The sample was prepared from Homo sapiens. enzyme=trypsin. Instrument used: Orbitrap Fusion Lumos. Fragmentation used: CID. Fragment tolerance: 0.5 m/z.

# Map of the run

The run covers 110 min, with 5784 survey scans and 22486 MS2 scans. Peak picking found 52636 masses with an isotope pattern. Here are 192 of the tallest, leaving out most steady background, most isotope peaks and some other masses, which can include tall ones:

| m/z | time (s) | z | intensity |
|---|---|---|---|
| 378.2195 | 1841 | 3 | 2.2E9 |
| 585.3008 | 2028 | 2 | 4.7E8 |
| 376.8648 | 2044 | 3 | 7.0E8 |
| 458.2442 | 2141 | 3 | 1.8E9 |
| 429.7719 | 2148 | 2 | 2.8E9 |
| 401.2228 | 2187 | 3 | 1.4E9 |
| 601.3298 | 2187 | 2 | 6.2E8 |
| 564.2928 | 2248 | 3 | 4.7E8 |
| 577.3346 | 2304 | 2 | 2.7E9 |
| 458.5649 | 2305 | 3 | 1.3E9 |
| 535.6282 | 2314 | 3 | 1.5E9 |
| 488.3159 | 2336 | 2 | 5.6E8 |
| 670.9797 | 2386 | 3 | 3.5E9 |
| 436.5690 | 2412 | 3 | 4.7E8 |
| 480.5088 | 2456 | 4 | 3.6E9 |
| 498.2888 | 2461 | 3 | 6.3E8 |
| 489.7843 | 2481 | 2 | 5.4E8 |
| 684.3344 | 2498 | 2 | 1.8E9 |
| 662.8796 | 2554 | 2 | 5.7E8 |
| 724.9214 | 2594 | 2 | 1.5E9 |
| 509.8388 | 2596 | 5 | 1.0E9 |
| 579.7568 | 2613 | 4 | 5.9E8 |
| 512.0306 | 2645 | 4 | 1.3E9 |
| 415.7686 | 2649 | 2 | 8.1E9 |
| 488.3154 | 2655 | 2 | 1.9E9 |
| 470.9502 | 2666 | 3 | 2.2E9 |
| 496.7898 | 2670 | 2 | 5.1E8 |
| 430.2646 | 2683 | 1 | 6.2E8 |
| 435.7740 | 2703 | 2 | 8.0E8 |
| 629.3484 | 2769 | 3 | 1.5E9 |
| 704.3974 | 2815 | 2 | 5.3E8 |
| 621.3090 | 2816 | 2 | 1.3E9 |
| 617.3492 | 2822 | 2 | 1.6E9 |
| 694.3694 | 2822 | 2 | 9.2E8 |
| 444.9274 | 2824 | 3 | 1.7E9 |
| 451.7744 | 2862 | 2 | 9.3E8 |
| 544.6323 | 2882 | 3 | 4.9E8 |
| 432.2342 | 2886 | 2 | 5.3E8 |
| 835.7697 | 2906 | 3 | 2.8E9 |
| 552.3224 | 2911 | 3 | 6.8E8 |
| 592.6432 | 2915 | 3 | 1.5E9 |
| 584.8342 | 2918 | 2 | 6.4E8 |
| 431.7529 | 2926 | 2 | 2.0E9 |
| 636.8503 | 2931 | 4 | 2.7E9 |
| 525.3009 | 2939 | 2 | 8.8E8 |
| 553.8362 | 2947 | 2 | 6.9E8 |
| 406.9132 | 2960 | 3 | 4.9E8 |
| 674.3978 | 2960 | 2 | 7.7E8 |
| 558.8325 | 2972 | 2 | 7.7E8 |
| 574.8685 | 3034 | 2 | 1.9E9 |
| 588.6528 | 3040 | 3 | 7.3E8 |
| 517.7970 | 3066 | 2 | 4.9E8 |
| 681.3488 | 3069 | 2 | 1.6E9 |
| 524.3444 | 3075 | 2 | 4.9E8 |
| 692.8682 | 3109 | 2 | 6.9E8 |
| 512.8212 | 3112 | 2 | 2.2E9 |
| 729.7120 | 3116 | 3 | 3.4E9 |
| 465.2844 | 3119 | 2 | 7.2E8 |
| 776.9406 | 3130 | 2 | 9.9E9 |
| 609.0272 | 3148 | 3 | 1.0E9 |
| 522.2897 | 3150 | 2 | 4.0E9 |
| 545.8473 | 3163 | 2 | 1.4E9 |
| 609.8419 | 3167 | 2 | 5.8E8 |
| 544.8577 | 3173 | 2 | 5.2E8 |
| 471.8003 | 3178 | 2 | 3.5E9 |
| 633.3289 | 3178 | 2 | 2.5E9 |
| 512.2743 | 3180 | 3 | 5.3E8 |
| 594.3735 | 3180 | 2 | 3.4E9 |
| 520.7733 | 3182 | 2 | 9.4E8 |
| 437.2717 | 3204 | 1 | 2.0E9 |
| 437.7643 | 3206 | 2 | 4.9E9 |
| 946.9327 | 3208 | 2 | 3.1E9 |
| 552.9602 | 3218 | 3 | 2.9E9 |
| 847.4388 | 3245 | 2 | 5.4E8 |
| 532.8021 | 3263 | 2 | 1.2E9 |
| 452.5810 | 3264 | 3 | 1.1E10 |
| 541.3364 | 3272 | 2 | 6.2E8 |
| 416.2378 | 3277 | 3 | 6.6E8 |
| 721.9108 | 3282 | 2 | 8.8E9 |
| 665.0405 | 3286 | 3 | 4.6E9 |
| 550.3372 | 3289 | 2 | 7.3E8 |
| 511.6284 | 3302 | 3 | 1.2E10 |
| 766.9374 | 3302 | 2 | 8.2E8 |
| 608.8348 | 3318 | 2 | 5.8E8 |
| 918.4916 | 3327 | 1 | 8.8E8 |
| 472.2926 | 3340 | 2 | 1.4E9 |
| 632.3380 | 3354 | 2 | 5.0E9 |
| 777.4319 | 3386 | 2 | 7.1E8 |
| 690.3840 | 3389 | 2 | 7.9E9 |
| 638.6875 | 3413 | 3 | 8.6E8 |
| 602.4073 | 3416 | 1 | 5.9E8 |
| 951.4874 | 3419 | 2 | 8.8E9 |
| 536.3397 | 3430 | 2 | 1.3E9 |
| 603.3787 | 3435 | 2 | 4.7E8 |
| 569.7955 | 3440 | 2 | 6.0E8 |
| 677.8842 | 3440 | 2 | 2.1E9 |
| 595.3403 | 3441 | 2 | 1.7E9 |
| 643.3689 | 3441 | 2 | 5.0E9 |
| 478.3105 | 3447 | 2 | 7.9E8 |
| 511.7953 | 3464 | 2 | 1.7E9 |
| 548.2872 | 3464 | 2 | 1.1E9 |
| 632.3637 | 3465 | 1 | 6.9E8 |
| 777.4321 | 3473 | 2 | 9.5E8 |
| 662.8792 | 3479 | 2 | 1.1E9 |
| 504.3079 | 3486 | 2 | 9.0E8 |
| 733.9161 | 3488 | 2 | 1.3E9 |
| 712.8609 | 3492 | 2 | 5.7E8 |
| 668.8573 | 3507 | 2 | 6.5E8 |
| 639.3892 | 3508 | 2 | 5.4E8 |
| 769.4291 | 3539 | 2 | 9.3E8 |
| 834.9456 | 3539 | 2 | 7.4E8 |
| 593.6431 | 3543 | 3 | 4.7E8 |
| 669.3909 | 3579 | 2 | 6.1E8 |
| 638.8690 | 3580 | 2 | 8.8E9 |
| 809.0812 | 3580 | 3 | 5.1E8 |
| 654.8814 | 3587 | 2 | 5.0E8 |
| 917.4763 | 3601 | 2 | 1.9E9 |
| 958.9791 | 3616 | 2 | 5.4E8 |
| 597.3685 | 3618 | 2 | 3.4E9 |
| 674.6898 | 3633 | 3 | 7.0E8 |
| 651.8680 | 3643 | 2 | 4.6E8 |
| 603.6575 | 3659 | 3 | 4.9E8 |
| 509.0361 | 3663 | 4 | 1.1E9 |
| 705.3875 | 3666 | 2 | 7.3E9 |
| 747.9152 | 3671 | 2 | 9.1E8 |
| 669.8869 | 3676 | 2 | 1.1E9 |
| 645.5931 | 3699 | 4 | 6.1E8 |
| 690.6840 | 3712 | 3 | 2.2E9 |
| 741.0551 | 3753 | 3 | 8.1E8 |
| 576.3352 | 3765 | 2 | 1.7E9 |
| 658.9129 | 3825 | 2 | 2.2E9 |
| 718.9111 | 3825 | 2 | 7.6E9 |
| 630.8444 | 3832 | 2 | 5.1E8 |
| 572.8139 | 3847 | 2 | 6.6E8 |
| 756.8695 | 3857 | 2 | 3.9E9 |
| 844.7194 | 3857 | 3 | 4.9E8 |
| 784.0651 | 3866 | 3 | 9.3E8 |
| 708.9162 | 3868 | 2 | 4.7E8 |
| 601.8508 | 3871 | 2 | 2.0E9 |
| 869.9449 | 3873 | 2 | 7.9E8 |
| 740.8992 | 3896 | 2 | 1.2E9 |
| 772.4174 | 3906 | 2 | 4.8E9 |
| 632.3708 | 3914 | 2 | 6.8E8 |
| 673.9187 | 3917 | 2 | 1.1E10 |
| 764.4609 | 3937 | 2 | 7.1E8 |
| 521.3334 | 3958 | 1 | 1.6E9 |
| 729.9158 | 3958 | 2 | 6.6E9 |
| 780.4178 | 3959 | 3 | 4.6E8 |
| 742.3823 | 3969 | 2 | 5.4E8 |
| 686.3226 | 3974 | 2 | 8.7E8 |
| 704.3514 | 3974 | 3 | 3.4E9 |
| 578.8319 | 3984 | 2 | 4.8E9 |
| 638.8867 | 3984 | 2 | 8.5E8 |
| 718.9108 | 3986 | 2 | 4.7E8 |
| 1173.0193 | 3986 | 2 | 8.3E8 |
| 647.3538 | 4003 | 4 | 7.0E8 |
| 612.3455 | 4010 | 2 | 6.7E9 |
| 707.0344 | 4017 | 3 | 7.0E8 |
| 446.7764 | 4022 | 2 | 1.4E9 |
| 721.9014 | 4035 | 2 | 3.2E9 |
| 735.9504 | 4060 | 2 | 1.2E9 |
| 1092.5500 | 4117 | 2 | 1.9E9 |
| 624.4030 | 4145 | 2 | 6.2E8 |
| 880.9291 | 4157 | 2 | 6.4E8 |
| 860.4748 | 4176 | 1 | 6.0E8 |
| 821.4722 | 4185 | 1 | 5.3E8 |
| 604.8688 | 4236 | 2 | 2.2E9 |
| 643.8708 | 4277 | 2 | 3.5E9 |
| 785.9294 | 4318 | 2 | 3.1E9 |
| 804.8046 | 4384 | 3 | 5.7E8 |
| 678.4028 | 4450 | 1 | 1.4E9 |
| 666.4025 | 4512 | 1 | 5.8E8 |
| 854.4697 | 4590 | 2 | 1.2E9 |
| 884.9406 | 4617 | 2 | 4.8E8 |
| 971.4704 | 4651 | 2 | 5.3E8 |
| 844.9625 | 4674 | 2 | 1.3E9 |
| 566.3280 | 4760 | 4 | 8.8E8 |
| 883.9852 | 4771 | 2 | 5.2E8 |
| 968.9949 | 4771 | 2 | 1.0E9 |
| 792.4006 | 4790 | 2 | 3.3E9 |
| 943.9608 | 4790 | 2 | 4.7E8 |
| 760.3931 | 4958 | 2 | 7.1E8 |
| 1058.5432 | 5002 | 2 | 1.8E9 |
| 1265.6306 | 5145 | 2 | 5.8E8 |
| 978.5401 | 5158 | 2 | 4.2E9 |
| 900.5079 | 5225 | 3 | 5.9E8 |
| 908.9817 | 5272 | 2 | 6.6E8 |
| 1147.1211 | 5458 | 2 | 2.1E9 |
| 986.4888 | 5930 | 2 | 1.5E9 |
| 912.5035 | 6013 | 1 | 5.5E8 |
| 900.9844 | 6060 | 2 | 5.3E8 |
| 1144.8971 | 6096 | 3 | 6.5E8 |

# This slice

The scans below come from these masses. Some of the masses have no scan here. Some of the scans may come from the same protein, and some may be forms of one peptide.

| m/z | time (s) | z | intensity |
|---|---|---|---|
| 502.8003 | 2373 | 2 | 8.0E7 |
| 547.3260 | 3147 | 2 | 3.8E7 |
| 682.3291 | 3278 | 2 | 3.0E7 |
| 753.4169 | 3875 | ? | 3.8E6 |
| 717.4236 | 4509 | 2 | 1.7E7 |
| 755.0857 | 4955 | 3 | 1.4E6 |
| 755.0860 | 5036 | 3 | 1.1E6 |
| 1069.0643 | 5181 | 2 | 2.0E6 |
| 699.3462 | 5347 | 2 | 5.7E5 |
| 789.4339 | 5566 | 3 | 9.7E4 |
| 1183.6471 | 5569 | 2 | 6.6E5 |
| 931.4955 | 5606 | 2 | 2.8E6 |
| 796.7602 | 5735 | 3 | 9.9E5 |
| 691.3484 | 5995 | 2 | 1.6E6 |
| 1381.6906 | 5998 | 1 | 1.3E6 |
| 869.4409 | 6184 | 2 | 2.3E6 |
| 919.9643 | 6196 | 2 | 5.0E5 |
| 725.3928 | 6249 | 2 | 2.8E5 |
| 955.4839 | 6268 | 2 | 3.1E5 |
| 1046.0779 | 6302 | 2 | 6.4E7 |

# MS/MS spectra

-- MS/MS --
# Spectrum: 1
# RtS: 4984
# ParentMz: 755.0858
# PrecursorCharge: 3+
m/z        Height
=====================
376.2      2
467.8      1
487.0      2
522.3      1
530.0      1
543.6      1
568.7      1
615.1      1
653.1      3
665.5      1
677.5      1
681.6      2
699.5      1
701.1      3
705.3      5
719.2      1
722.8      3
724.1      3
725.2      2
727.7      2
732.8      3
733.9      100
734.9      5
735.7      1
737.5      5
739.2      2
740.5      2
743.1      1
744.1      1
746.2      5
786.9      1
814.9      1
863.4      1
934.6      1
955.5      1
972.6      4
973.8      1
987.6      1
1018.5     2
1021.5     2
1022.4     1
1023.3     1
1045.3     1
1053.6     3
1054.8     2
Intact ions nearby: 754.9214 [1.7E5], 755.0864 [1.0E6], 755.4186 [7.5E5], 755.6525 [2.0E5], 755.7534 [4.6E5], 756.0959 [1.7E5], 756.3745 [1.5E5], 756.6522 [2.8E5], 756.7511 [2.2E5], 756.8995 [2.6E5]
What it could be: {"[TMT6plex]-M[Oxidation]EEVEAMLLPETLK[TMT6plex]R": 0.99}
From: Alpha-1-antichymotrypsin (SERPINA3, P01011)
Peak annotations:
733.9 → b(4)
734.9 → b(4) isotope
746.2 → y(4)
972.6 → y(6)
701.1 → y(10)²⁺
487.0 → y(6)²⁺
973.8 → y(6) isotope

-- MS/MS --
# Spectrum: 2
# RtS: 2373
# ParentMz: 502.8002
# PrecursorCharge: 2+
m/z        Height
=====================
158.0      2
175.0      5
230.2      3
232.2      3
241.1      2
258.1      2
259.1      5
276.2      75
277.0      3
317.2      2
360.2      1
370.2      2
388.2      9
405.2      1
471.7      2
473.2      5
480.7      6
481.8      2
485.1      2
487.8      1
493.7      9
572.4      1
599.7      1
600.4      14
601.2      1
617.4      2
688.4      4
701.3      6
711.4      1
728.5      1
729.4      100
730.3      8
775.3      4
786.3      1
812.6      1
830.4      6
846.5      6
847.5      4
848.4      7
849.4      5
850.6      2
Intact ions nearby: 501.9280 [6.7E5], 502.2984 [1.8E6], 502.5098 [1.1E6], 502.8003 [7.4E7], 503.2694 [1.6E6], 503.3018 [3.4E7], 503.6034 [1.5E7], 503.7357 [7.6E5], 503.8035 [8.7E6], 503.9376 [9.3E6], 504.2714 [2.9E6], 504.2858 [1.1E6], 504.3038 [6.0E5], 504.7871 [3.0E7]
What it could be: {"[TMT6plex]-SALVETR": 0.98}
From: Alpha-1-antichymotrypsin (SERPINA3, P01011)
Peak annotations:
729.4 → b(5)
276.2 → y(2)
600.4 → b(4)
388.2 → b(2)
493.7 → prec-H2O²⁺
730.3 → b(5) isotope
830.4 → b(6)
701.3 → a(5)
259.1 → y(2)-NH3
175.0 → y(1)
473.2 → a(3)
688.4 → y(6)
317.2 → b(1)
601.2 → b(4) isotope
405.2 → y(3)

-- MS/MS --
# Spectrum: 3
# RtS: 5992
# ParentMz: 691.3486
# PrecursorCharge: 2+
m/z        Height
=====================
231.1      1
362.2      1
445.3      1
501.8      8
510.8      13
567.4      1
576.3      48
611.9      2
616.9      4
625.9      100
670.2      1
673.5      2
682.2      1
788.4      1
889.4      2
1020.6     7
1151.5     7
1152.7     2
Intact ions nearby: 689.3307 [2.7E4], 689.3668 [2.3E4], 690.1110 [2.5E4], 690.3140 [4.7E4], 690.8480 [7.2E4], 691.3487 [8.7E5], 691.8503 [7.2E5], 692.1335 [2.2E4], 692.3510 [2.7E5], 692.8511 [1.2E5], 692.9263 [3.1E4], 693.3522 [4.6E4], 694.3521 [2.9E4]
What it could be: {"[TMT6plex]-DLDSQTMMVL": 0.90}
From: Alpha-1-antichymotrypsin (SERPINA3, P01011)
Peak annotations:
1151.5 → b(8)
889.4 → b(6)
231.1 → y(2)
788.4 → b(5)
362.2 → y(3)

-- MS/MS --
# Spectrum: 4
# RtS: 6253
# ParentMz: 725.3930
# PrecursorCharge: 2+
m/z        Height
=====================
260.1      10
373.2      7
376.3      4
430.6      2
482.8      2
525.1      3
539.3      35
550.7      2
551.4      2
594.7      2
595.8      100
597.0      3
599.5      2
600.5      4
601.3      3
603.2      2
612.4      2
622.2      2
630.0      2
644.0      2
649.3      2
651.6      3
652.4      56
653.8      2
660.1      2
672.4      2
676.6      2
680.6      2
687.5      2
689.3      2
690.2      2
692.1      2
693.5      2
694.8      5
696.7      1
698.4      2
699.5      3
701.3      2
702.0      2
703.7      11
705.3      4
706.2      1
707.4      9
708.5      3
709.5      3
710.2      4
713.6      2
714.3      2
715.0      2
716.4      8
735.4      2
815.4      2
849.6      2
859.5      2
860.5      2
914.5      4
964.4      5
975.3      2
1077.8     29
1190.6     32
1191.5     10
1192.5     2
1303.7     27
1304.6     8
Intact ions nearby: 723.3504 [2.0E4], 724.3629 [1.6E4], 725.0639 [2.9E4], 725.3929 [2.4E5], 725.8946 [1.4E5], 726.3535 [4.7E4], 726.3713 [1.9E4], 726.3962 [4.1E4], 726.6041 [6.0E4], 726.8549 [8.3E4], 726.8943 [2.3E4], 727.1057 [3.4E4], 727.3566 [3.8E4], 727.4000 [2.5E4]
What it could be: {"[TMT6plex]-DYNLNDILLQ": 0.99}
From: Alpha-1-antichymotrypsin (SERPINA3, P01011)
Peak annotations:
1190.6 → b(8)
1303.7 → b(9)
260.1 → y(2)
1191.5 → b(8) isotope
707.4 → a(4)
716.4 → prec-H2O²⁺
1304.6 → b(9) isotope
373.2 → y(3)
964.4 → b(6)
698.4 → y(6)-NH3

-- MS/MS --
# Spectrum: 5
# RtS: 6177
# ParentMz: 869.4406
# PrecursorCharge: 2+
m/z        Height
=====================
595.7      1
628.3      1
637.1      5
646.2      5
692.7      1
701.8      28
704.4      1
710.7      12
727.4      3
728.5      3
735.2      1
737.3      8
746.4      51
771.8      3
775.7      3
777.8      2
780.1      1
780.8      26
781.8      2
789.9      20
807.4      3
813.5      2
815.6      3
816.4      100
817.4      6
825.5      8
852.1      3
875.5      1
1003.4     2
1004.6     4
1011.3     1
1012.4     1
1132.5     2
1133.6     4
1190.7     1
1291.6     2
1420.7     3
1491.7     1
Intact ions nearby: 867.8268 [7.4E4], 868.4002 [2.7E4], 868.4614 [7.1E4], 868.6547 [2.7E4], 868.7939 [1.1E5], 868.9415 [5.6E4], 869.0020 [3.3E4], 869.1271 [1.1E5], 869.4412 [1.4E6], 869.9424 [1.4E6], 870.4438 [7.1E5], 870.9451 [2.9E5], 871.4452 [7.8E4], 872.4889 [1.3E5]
What it could be: {"[TMT6plex]-AVLDVFEEGTEASAA": 0.90}
From: Alpha-1-antichymotrypsin (SERPINA3, P01011)
Peak annotations:
727.4 → b(5)

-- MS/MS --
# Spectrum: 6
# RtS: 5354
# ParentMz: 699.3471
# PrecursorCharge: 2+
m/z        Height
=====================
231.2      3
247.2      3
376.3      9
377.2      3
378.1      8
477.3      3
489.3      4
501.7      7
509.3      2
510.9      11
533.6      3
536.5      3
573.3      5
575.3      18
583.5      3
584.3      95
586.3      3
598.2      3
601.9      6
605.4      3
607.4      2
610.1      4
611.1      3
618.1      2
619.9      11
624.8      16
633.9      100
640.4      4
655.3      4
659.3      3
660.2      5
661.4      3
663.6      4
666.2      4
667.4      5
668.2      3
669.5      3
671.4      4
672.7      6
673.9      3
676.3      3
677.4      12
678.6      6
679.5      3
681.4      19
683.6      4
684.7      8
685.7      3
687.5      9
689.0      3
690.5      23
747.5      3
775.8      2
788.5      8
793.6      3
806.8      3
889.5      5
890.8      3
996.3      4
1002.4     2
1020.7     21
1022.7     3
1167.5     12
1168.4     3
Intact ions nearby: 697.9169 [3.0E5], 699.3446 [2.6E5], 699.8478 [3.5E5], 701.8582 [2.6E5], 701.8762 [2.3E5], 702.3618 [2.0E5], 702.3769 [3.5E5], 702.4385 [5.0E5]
Relative to scan 3, the neutral mass is about 16.00 Da heavier. Shared peaks include scan 3's b(5), b(6) and y(2). Moved by the same mass: scan 3's b(8) to 1167.5, y(3) to 378.1.
What it could be: {"[TMT6plex]-DLDSQTMM[Oxidation]VL": 0.85}
From: Alpha-1-antichymotrypsin (SERPINA3, P01011)
Peak annotations:
690.5 → prec-H2O²⁺
1020.7 → b(7)
1167.5 → b(8)
378.1 → y(3)
788.5 → b(5)
573.3 → b(3)
889.5 → b(6)
660.2 → b(4)
1168.4 → b(8) isotope
231.2 → y(2)
1002.4 → b(7)-H2O
509.3 → y(4)

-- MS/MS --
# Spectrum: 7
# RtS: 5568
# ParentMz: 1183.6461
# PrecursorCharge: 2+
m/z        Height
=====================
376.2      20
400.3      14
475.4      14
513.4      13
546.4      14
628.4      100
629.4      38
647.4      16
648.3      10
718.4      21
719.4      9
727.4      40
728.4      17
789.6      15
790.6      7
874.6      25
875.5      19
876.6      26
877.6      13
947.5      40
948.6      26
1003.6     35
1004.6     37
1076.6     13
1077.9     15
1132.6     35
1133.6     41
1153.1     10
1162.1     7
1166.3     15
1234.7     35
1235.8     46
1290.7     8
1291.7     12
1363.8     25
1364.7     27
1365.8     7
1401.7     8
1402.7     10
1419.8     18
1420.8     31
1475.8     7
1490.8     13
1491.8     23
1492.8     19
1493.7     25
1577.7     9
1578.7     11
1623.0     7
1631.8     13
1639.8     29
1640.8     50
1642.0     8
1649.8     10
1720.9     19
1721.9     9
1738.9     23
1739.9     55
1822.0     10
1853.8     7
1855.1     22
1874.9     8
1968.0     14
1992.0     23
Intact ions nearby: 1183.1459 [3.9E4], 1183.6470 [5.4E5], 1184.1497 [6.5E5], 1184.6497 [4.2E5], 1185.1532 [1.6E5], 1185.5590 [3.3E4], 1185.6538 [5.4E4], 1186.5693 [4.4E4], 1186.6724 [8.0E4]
What it could be: {"[TMT6plex]-AVLDVFEEGTEASAATAVK[TMT6plex]": 0.99}
From: Alpha-1-antichymotrypsin (SERPINA3, P01011)
Peak annotations:
628.4 → b(4)
727.4 → b(5)
947.5 → y(8)
629.4 → b(4) isotope
1234.7 → y(11)
1132.6 → b(8)
1003.6 → b(7)
1639.8 → y(14)
1364.7 → y(12) isotope
876.6 → y(7)
948.6 → y(8) isotope
874.6 → b(6)
1363.8 → y(12)
1738.9 → y(15)
718.4 → y(5)
376.2 → y(1)
1720.9 → y(15)-H2O
1492.8 → y(13)
1419.8 → b(11)
728.4 → b(5) isotope
647.4 → y(4)
789.6 → y(6)
546.4 → y(3)
400.3 → b(2)
475.4 → y(2)
877.6 → y(7) isotope
513.4 → b(3)
1076.6 → y(9)
1490.8 → b(12)
719.4 → y(5) isotope
1577.7 → b(13)
1401.7 → b(11)-H2O
1290.7 → b(10)
1874.9 → b(17)-NH3
1853.8 → y(16)
1475.8 → y(13)-NH3
1623.0 → y(14)-NH3
790.6 → y(6) isotope

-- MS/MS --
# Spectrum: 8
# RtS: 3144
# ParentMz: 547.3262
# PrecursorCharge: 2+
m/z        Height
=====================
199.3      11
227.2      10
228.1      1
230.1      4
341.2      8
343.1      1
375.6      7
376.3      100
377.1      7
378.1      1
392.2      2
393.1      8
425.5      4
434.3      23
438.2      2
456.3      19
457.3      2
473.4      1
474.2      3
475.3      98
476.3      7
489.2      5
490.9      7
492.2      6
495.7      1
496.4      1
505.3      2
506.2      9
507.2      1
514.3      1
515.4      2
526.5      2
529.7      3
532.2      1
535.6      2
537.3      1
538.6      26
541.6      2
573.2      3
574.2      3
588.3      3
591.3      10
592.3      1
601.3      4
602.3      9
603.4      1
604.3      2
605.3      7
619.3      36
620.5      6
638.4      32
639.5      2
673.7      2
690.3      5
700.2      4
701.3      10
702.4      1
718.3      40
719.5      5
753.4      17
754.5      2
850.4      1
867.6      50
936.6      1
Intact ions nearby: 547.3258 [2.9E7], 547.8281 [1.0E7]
What it could be: {"LINDYVK[TMT6plex]": 0.99}
From: Alpha-1-antichymotrypsin (SERPINA3, P01011)
Peak annotations:
376.3 → y(1)
475.3 → y(2)
867.6 → y(5)
718.3 → b(6)
619.3 → b(5)
638.4 → y(3)
538.6 → prec-H2O²⁺
434.3 → y(5)²⁺
456.3 → b(4)
753.4 → y(4)
199.3 → a(2)
227.2 → b(2)
591.3 → a(5)
701.3 → b(6)-NH3
602.3 → b(5)-NH3
341.2 → b(3)
377.1 → y(1) isotope
476.3 → y(2) isotope
490.9 → y(6)²⁺
690.3 → a(6)
719.5 → b(6) isotope
601.3 → b(5)-H2O
639.5 → y(3) isotope
438.2 → b(4)-H2O
754.5 → y(4) isotope
603.4 → b(5)-NH3 isotope
702.4 → b(6)-NH3 isotope

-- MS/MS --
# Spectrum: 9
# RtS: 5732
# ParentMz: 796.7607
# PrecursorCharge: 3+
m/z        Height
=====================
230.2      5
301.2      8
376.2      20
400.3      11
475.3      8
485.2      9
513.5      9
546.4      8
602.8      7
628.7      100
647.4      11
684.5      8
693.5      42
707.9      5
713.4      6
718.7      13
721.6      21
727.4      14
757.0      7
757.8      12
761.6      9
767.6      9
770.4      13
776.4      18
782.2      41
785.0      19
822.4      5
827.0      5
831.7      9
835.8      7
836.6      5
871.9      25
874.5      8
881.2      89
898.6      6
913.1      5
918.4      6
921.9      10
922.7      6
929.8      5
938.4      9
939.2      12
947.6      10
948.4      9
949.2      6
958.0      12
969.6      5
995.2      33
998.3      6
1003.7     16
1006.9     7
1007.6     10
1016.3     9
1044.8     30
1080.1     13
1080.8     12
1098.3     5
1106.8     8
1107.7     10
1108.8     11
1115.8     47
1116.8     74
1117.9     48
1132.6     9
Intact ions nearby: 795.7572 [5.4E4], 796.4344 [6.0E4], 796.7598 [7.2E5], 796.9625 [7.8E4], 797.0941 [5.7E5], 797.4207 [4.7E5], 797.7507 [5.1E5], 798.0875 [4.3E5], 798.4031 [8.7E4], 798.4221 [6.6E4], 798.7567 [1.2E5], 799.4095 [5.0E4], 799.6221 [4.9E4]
Relative to scan 7, the neutral mass is about 21.98 Da heavier. Recurring here: that scan's b(6), b(7), b(8), y(1), y(2), y(3), y(4) and y(8).
What it could be: {"[TMT6plex]-AVLDVFEEGTEASAATAVK[TMT6plex] with a sodium ion in place of a proton (+21.982 Da); the site is not settled": 0.90}
From: Alpha-1-antichymotrypsin (SERPINA3, P01011)
Peak annotations:
628.7 → y(11)²⁺
881.2 → y(15)²⁺
693.5 → y(12)²⁺
995.2 → y(17)²⁺
1044.8 → y(18)²⁺
871.9 → b(15)²⁺ or y(15)-H2O²⁺
721.6 → b(11)²⁺
376.2 → y(1)
1003.7 → b(7)
727.4 → b(5)
958.0 → b(17)²⁺
757.8 → y(13)²⁺
647.4 → y(4)
400.3 → b(2)
947.6 → y(8)
921.9 → b(16)²⁺
1132.6 → b(8)
485.2 → a(3)
938.4 → y(16)²⁺
831.7 → y(14)²⁺
513.5 → b(3)
546.4 → y(3)
475.3 → y(2)
301.2 → b(1)
874.5 → b(6)
684.5 → y(12)-H2O²⁺
1006.9 → b(18)²⁺
757.0 → b(12)²⁺
835.8 → b(14)²⁺
827.0 → b(14)-H2O²⁺
822.4 → y(14)-H2O²⁺
913.1 → b(16)-H2O²⁺

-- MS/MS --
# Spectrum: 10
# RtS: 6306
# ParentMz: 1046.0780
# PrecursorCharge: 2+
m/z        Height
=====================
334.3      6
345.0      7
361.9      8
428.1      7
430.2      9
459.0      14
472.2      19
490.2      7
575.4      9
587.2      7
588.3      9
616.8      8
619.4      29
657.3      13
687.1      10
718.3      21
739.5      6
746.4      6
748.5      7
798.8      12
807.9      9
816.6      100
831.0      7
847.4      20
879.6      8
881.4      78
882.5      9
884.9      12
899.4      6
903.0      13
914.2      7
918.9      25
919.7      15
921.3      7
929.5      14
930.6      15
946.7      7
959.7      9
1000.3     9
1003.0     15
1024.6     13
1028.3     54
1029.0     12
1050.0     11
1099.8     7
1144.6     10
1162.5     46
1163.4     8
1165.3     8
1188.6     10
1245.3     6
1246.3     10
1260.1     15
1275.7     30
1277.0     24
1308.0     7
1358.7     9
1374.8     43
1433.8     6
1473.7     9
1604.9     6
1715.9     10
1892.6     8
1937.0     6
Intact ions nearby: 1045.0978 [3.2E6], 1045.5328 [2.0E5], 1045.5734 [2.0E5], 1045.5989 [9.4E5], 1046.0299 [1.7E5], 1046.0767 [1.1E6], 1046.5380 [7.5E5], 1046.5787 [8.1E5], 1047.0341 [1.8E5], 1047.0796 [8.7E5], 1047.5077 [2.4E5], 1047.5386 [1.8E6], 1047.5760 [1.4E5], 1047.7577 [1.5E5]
What it could be: {"[TMT6plex]-MEEVEAMLLPETLK[TMT6plex]": 0.99}
From: Alpha-1-antichymotrypsin (SERPINA3, P01011)
Peak annotations:
816.6 → y(5)
1162.5 → b(8)
1275.7 → b(9)
619.4 → b(3)
718.3 → b(4)
847.4 → b(5)
472.2 → b(2)-H2O
929.5 → y(6)
1024.6 → y(7)-H2O
1144.6 → b(8)-H2O
1715.9 → b(13)
1473.7 → a(11)
1163.4 → b(8) isotope
490.2 → b(2)

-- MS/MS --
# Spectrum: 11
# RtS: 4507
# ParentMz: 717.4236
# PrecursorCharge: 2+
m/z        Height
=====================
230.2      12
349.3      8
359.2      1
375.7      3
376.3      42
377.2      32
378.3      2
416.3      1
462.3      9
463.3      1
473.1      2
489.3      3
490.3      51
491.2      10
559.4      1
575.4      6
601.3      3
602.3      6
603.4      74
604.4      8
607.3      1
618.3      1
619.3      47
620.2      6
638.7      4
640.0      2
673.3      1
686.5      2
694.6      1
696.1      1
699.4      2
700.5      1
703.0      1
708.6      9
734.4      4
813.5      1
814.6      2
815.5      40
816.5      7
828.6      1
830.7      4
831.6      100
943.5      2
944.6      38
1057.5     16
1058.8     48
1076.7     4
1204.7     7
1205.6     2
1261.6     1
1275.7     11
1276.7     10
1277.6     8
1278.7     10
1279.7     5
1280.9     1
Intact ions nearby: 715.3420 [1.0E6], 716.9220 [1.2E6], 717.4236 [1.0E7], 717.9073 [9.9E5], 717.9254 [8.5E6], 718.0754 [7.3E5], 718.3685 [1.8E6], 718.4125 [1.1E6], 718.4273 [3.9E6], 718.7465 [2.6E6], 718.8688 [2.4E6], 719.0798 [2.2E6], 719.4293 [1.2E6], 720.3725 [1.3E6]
What it could be: {"[TMT6plex]-FILPDQDK[TMT6plex]": 0.99}
From: Alpha-1-antichymotrypsin (SERPINA3, P01011)
Peak annotations:
831.6 → y(5)
603.4 → b(3)
490.3 → b(2)
1058.8 → b(7)
619.3 → y(3)
376.3 → y(1)
815.5 → b(5)
944.6 → y(6)
1057.5 → y(7)
462.3 → a(2)
708.6 → prec-H2O²⁺
604.4 → b(3) isotope
349.3 → a(1)
816.5 → b(5) isotope
620.2 → y(3) isotope
602.3 → y(3)-NH3
575.4 → a(3)
734.4 → y(4)
601.3 → y(3)-H2O
943.5 → b(6)

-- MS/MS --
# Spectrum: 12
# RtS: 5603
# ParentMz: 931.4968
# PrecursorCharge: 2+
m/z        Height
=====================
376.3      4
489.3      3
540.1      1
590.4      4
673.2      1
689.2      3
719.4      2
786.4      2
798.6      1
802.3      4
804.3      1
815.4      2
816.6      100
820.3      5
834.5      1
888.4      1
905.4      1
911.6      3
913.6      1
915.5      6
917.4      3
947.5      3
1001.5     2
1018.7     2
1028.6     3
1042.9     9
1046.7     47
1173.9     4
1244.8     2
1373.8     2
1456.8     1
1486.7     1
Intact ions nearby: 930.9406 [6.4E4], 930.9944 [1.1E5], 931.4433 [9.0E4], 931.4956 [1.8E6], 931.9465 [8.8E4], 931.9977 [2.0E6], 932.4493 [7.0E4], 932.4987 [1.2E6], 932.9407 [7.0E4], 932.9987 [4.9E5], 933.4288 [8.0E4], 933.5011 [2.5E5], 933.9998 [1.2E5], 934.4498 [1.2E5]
Compared with scan 10, the neutral mass is about 229.16 Da lighter. The peaks in common include scan 10's y(5). Moved by the same mass: that scan's b(9) to 1046.7, b(13) to 1486.7.
What it could be: {"MEEVEAMLLPETLK[TMT6plex]": 0.99}
From: Alpha-1-antichymotrypsin (SERPINA3, P01011)
Peak annotations:
816.6 → y(5)
1046.7 → b(9)
1042.9 → y(7)
915.5 → b(8)-H2O
820.3 → b(7)
1173.9 → y(8)
802.3 → b(7)-H2O
376.3 → y(1)
689.2 → b(6)
1028.6 → b(9)-H2O
911.6 → y(6)-H2O
1244.8 → y(9)
1018.7 → a(9)
719.4 → y(4)
1486.7 → b(13)

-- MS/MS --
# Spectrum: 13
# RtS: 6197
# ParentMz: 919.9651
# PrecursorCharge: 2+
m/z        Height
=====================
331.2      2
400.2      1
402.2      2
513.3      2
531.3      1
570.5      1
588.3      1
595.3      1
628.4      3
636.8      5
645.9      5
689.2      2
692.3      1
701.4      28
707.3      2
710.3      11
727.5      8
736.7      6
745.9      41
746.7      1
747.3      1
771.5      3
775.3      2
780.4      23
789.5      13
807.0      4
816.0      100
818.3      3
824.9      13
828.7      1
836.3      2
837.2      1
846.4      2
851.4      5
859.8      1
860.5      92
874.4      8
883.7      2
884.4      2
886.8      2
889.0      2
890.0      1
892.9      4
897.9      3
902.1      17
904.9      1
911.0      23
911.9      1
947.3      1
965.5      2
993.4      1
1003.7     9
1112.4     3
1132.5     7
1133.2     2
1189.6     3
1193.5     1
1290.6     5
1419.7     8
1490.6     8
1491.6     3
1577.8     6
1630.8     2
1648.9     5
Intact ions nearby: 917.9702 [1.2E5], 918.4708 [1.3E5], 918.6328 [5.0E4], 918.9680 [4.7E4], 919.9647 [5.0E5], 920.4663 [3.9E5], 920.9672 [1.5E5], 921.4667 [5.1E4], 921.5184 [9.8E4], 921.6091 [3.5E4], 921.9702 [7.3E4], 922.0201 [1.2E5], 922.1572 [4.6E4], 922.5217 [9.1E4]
Against scan 7, this peptide measures about 527.36 Da lighter. Recurring here: scan 7's b(5), b(6), b(7), b(8), b(10), b(11), b(12) and b(13). Moved by the same mass: scan 7's y(14) to 1112.4 (y(11) here).
What it could be: {"[TMT6plex]-AVLDVFEEGTEASAAT": 0.99}
From: Alpha-1-antichymotrypsin (SERPINA3, P01011)
Peak annotations:
911.0 → prec-H2O²⁺
1003.7 → b(7)
1419.7 → b(11)
727.5 → b(5)
1490.6 → b(12)
874.4 → b(6)
1132.5 → b(8)
1577.8 → b(13)
1648.9 → b(14)
1290.6 → b(10)
628.4 → b(4)
1112.4 → y(11)
1189.6 → b(9)
818.3 → y(9)-H2O
1491.6 → b(12) isotope
1630.8 → b(14)-H2O
689.2 → y(8)-H2O

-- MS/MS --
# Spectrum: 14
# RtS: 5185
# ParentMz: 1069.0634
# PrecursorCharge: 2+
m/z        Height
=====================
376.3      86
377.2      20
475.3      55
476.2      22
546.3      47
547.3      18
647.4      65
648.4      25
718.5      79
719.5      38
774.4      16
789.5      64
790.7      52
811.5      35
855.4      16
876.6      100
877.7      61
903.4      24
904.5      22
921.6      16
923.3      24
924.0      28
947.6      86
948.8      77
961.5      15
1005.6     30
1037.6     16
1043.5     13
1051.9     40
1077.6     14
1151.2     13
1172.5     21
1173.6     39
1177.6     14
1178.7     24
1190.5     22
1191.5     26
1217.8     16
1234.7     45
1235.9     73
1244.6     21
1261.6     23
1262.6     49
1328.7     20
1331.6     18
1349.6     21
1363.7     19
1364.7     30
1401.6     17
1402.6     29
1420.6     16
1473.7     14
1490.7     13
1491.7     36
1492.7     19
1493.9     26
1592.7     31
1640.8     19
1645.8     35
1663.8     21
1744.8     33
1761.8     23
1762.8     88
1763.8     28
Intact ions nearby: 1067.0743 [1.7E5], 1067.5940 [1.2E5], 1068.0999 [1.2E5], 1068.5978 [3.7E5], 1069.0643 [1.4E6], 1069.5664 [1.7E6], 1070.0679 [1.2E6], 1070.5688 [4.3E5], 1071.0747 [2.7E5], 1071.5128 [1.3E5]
Compared with scan 7, this peptide measures about 229.17 Da lighter. Shared peaks include that scan's y(3), y(4), y(5), y(6), y(7), y(8), y(11) and y(12). Moved by the same mass: that scan's b(7) to 774.4, b(8) to 903.4, b(11) to 1190.5, b(12) to 1261.6.
What it could be: {"AVLDVFEEGTEASAATAVK[TMT6plex]": 0.99}
From: Alpha-1-antichymotrypsin (SERPINA3, P01011)
Peak annotations:
876.6 → y(7)
947.6 → y(8)
376.3 → y(1)
718.5 → y(5)
647.4 → y(4)
789.5 → y(6)
877.7 → y(7) isotope
475.3 → y(2)
546.3 → y(3)
1234.7 → y(11)
719.5 → y(5) isotope
648.4 → y(4) isotope
903.4 → b(8)
1261.6 → b(12)
1761.8 → b(18)
1190.5 → b(11)
476.2 → y(2) isotope
1172.5 → b(11)-H2O
377.2 → y(1) isotope
1363.7 → y(12)
547.3 → y(3) isotope
1401.6 → b(14)-H2O
774.4 → b(7)
1177.6 → y(10)
1490.7 → b(15)
1043.5 → b(10)-H2O

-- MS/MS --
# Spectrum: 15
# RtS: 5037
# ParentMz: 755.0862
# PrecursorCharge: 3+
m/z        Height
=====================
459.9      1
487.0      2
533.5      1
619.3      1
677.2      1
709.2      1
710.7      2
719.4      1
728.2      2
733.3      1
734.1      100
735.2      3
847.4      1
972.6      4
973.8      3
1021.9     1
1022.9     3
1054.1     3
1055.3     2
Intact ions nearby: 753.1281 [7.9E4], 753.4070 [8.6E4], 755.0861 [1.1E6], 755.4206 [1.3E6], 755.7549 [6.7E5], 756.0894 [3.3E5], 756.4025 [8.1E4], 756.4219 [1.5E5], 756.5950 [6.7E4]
What it could be: {"[TMT6plex]-MEEVEAM[Oxidation]LLPETLK[TMT6plex]R": 0.60}
From: Alpha-1-antichymotrypsin (SERPINA3, P01011), if the peptide is right
Peak annotations:
972.6 → y(6)
487.0 → y(6)²⁺

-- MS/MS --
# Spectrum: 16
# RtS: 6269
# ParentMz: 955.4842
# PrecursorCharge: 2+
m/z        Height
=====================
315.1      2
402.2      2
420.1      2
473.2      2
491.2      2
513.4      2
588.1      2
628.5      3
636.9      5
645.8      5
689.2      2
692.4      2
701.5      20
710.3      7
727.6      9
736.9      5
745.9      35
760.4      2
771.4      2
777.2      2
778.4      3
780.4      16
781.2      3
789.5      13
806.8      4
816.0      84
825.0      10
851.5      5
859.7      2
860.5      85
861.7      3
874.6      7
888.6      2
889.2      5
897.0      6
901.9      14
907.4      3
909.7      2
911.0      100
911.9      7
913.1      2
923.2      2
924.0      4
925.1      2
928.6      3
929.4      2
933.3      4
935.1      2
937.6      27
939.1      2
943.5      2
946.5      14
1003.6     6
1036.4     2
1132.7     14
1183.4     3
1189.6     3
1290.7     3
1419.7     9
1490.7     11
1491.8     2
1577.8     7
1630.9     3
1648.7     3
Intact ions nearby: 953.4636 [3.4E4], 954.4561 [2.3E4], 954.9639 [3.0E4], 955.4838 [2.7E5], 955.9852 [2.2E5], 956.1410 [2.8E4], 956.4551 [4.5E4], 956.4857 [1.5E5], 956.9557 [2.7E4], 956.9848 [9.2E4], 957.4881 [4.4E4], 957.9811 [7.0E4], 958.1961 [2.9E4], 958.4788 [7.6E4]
Against scan 13, this peptide measures about 71.04 Da heavier. Shared peaks include scan 13's b(7), b(8), b(9), b(10), b(11), b(12), b(13) and b(14). Shifted by that mass: that scan's y(11) to 1183.4 (y(12) here).
What it could be: {"[TMT6plex]-AVLDVFEEGTEASAATA": 0.90}
From: Alpha-1-antichymotrypsin (SERPINA3, P01011)
Peak annotations:
946.5 → prec-H2O²⁺
1132.7 → b(8)
1490.7 → b(12)
727.6 → b(5)
1419.7 → b(11)
1577.8 → b(13)
874.6 → b(6)
1003.6 → b(7)
1648.7 → b(14)
1290.7 → b(10)
907.4 → y(10)
1183.4 → y(12)
628.5 → b(4)
1630.9 → b(14)-H2O
1189.6 → b(9)
778.4 → y(9)
1491.8 → b(12) isotope
1036.4 → y(11)
760.4 → y(9)-H2O
402.2 → y(5)-H2O
473.2 → y(6)-H2O
491.2 → y(6)
513.4 → b(3)
420.1 → y(5)

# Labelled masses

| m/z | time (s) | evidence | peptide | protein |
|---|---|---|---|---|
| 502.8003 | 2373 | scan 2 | [TMT6plex]-SALVETR | SERPINA3 |
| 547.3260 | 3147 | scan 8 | LINDYVK[TMT6plex] | SERPINA3 |
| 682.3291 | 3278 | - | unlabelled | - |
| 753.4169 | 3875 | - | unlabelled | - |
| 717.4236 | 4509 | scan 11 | [TMT6plex]-FILPDQDK[TMT6plex] | SERPINA3 |
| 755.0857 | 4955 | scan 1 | [TMT6plex]-M[Oxidation]EEVEAMLLPETLK[TMT6plex]R | SERPINA3 |
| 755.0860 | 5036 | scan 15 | [TMT6plex]-MEEVEAM[Oxidation]LLPETLK[TMT6plex]R (uncertain) | SERPINA3, if the peptide is right |
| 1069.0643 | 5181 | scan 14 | AVLDVFEEGTEASAATAVK[TMT6plex] | SERPINA3 |
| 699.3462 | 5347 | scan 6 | [TMT6plex]-DLDSQTMM[Oxidation]VL | SERPINA3 |
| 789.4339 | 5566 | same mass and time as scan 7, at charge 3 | [TMT6plex]-AVLDVFEEGTEASAATAVK[TMT6plex] | SERPINA3 |
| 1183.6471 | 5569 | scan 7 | [TMT6plex]-AVLDVFEEGTEASAATAVK[TMT6plex] | SERPINA3 |
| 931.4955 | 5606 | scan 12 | MEEVEAMLLPETLK[TMT6plex] | SERPINA3 |
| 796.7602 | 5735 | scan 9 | [TMT6plex]-AVLDVFEEGTEASAATAVK[TMT6plex] with a sodium ion in place of a proton (+21.982 Da) (unlocalised) | SERPINA3 |
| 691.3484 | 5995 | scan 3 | [TMT6plex]-DLDSQTMMVL | SERPINA3 |
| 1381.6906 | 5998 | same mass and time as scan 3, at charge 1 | [TMT6plex]-DLDSQTMMVL | SERPINA3 |
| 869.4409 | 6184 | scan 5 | [TMT6plex]-AVLDVFEEGTEASAA | SERPINA3 |
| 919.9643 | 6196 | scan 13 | [TMT6plex]-AVLDVFEEGTEASAAT | SERPINA3 |
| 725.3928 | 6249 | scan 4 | [TMT6plex]-DYNLNDILLQ | SERPINA3 |
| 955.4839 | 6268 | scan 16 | [TMT6plex]-AVLDVFEEGTEASAATA | SERPINA3 |
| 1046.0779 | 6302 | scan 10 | [TMT6plex]-MEEVEAMLLPETLK[TMT6plex] | SERPINA3 |

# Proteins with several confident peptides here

- Scans 1, 2, 3, 4, 5, 6, 7, 8, 9, 10, 11, 12, 13, 14 and 16: 11 peptides of Alpha-1-antichymotrypsin (SERPINA3, P01011). These scans cover residues 179-185, 198-207, 276-298, 321-330, 361-379 and 384-390 of its 423 residues. Scan 15 may belong here too.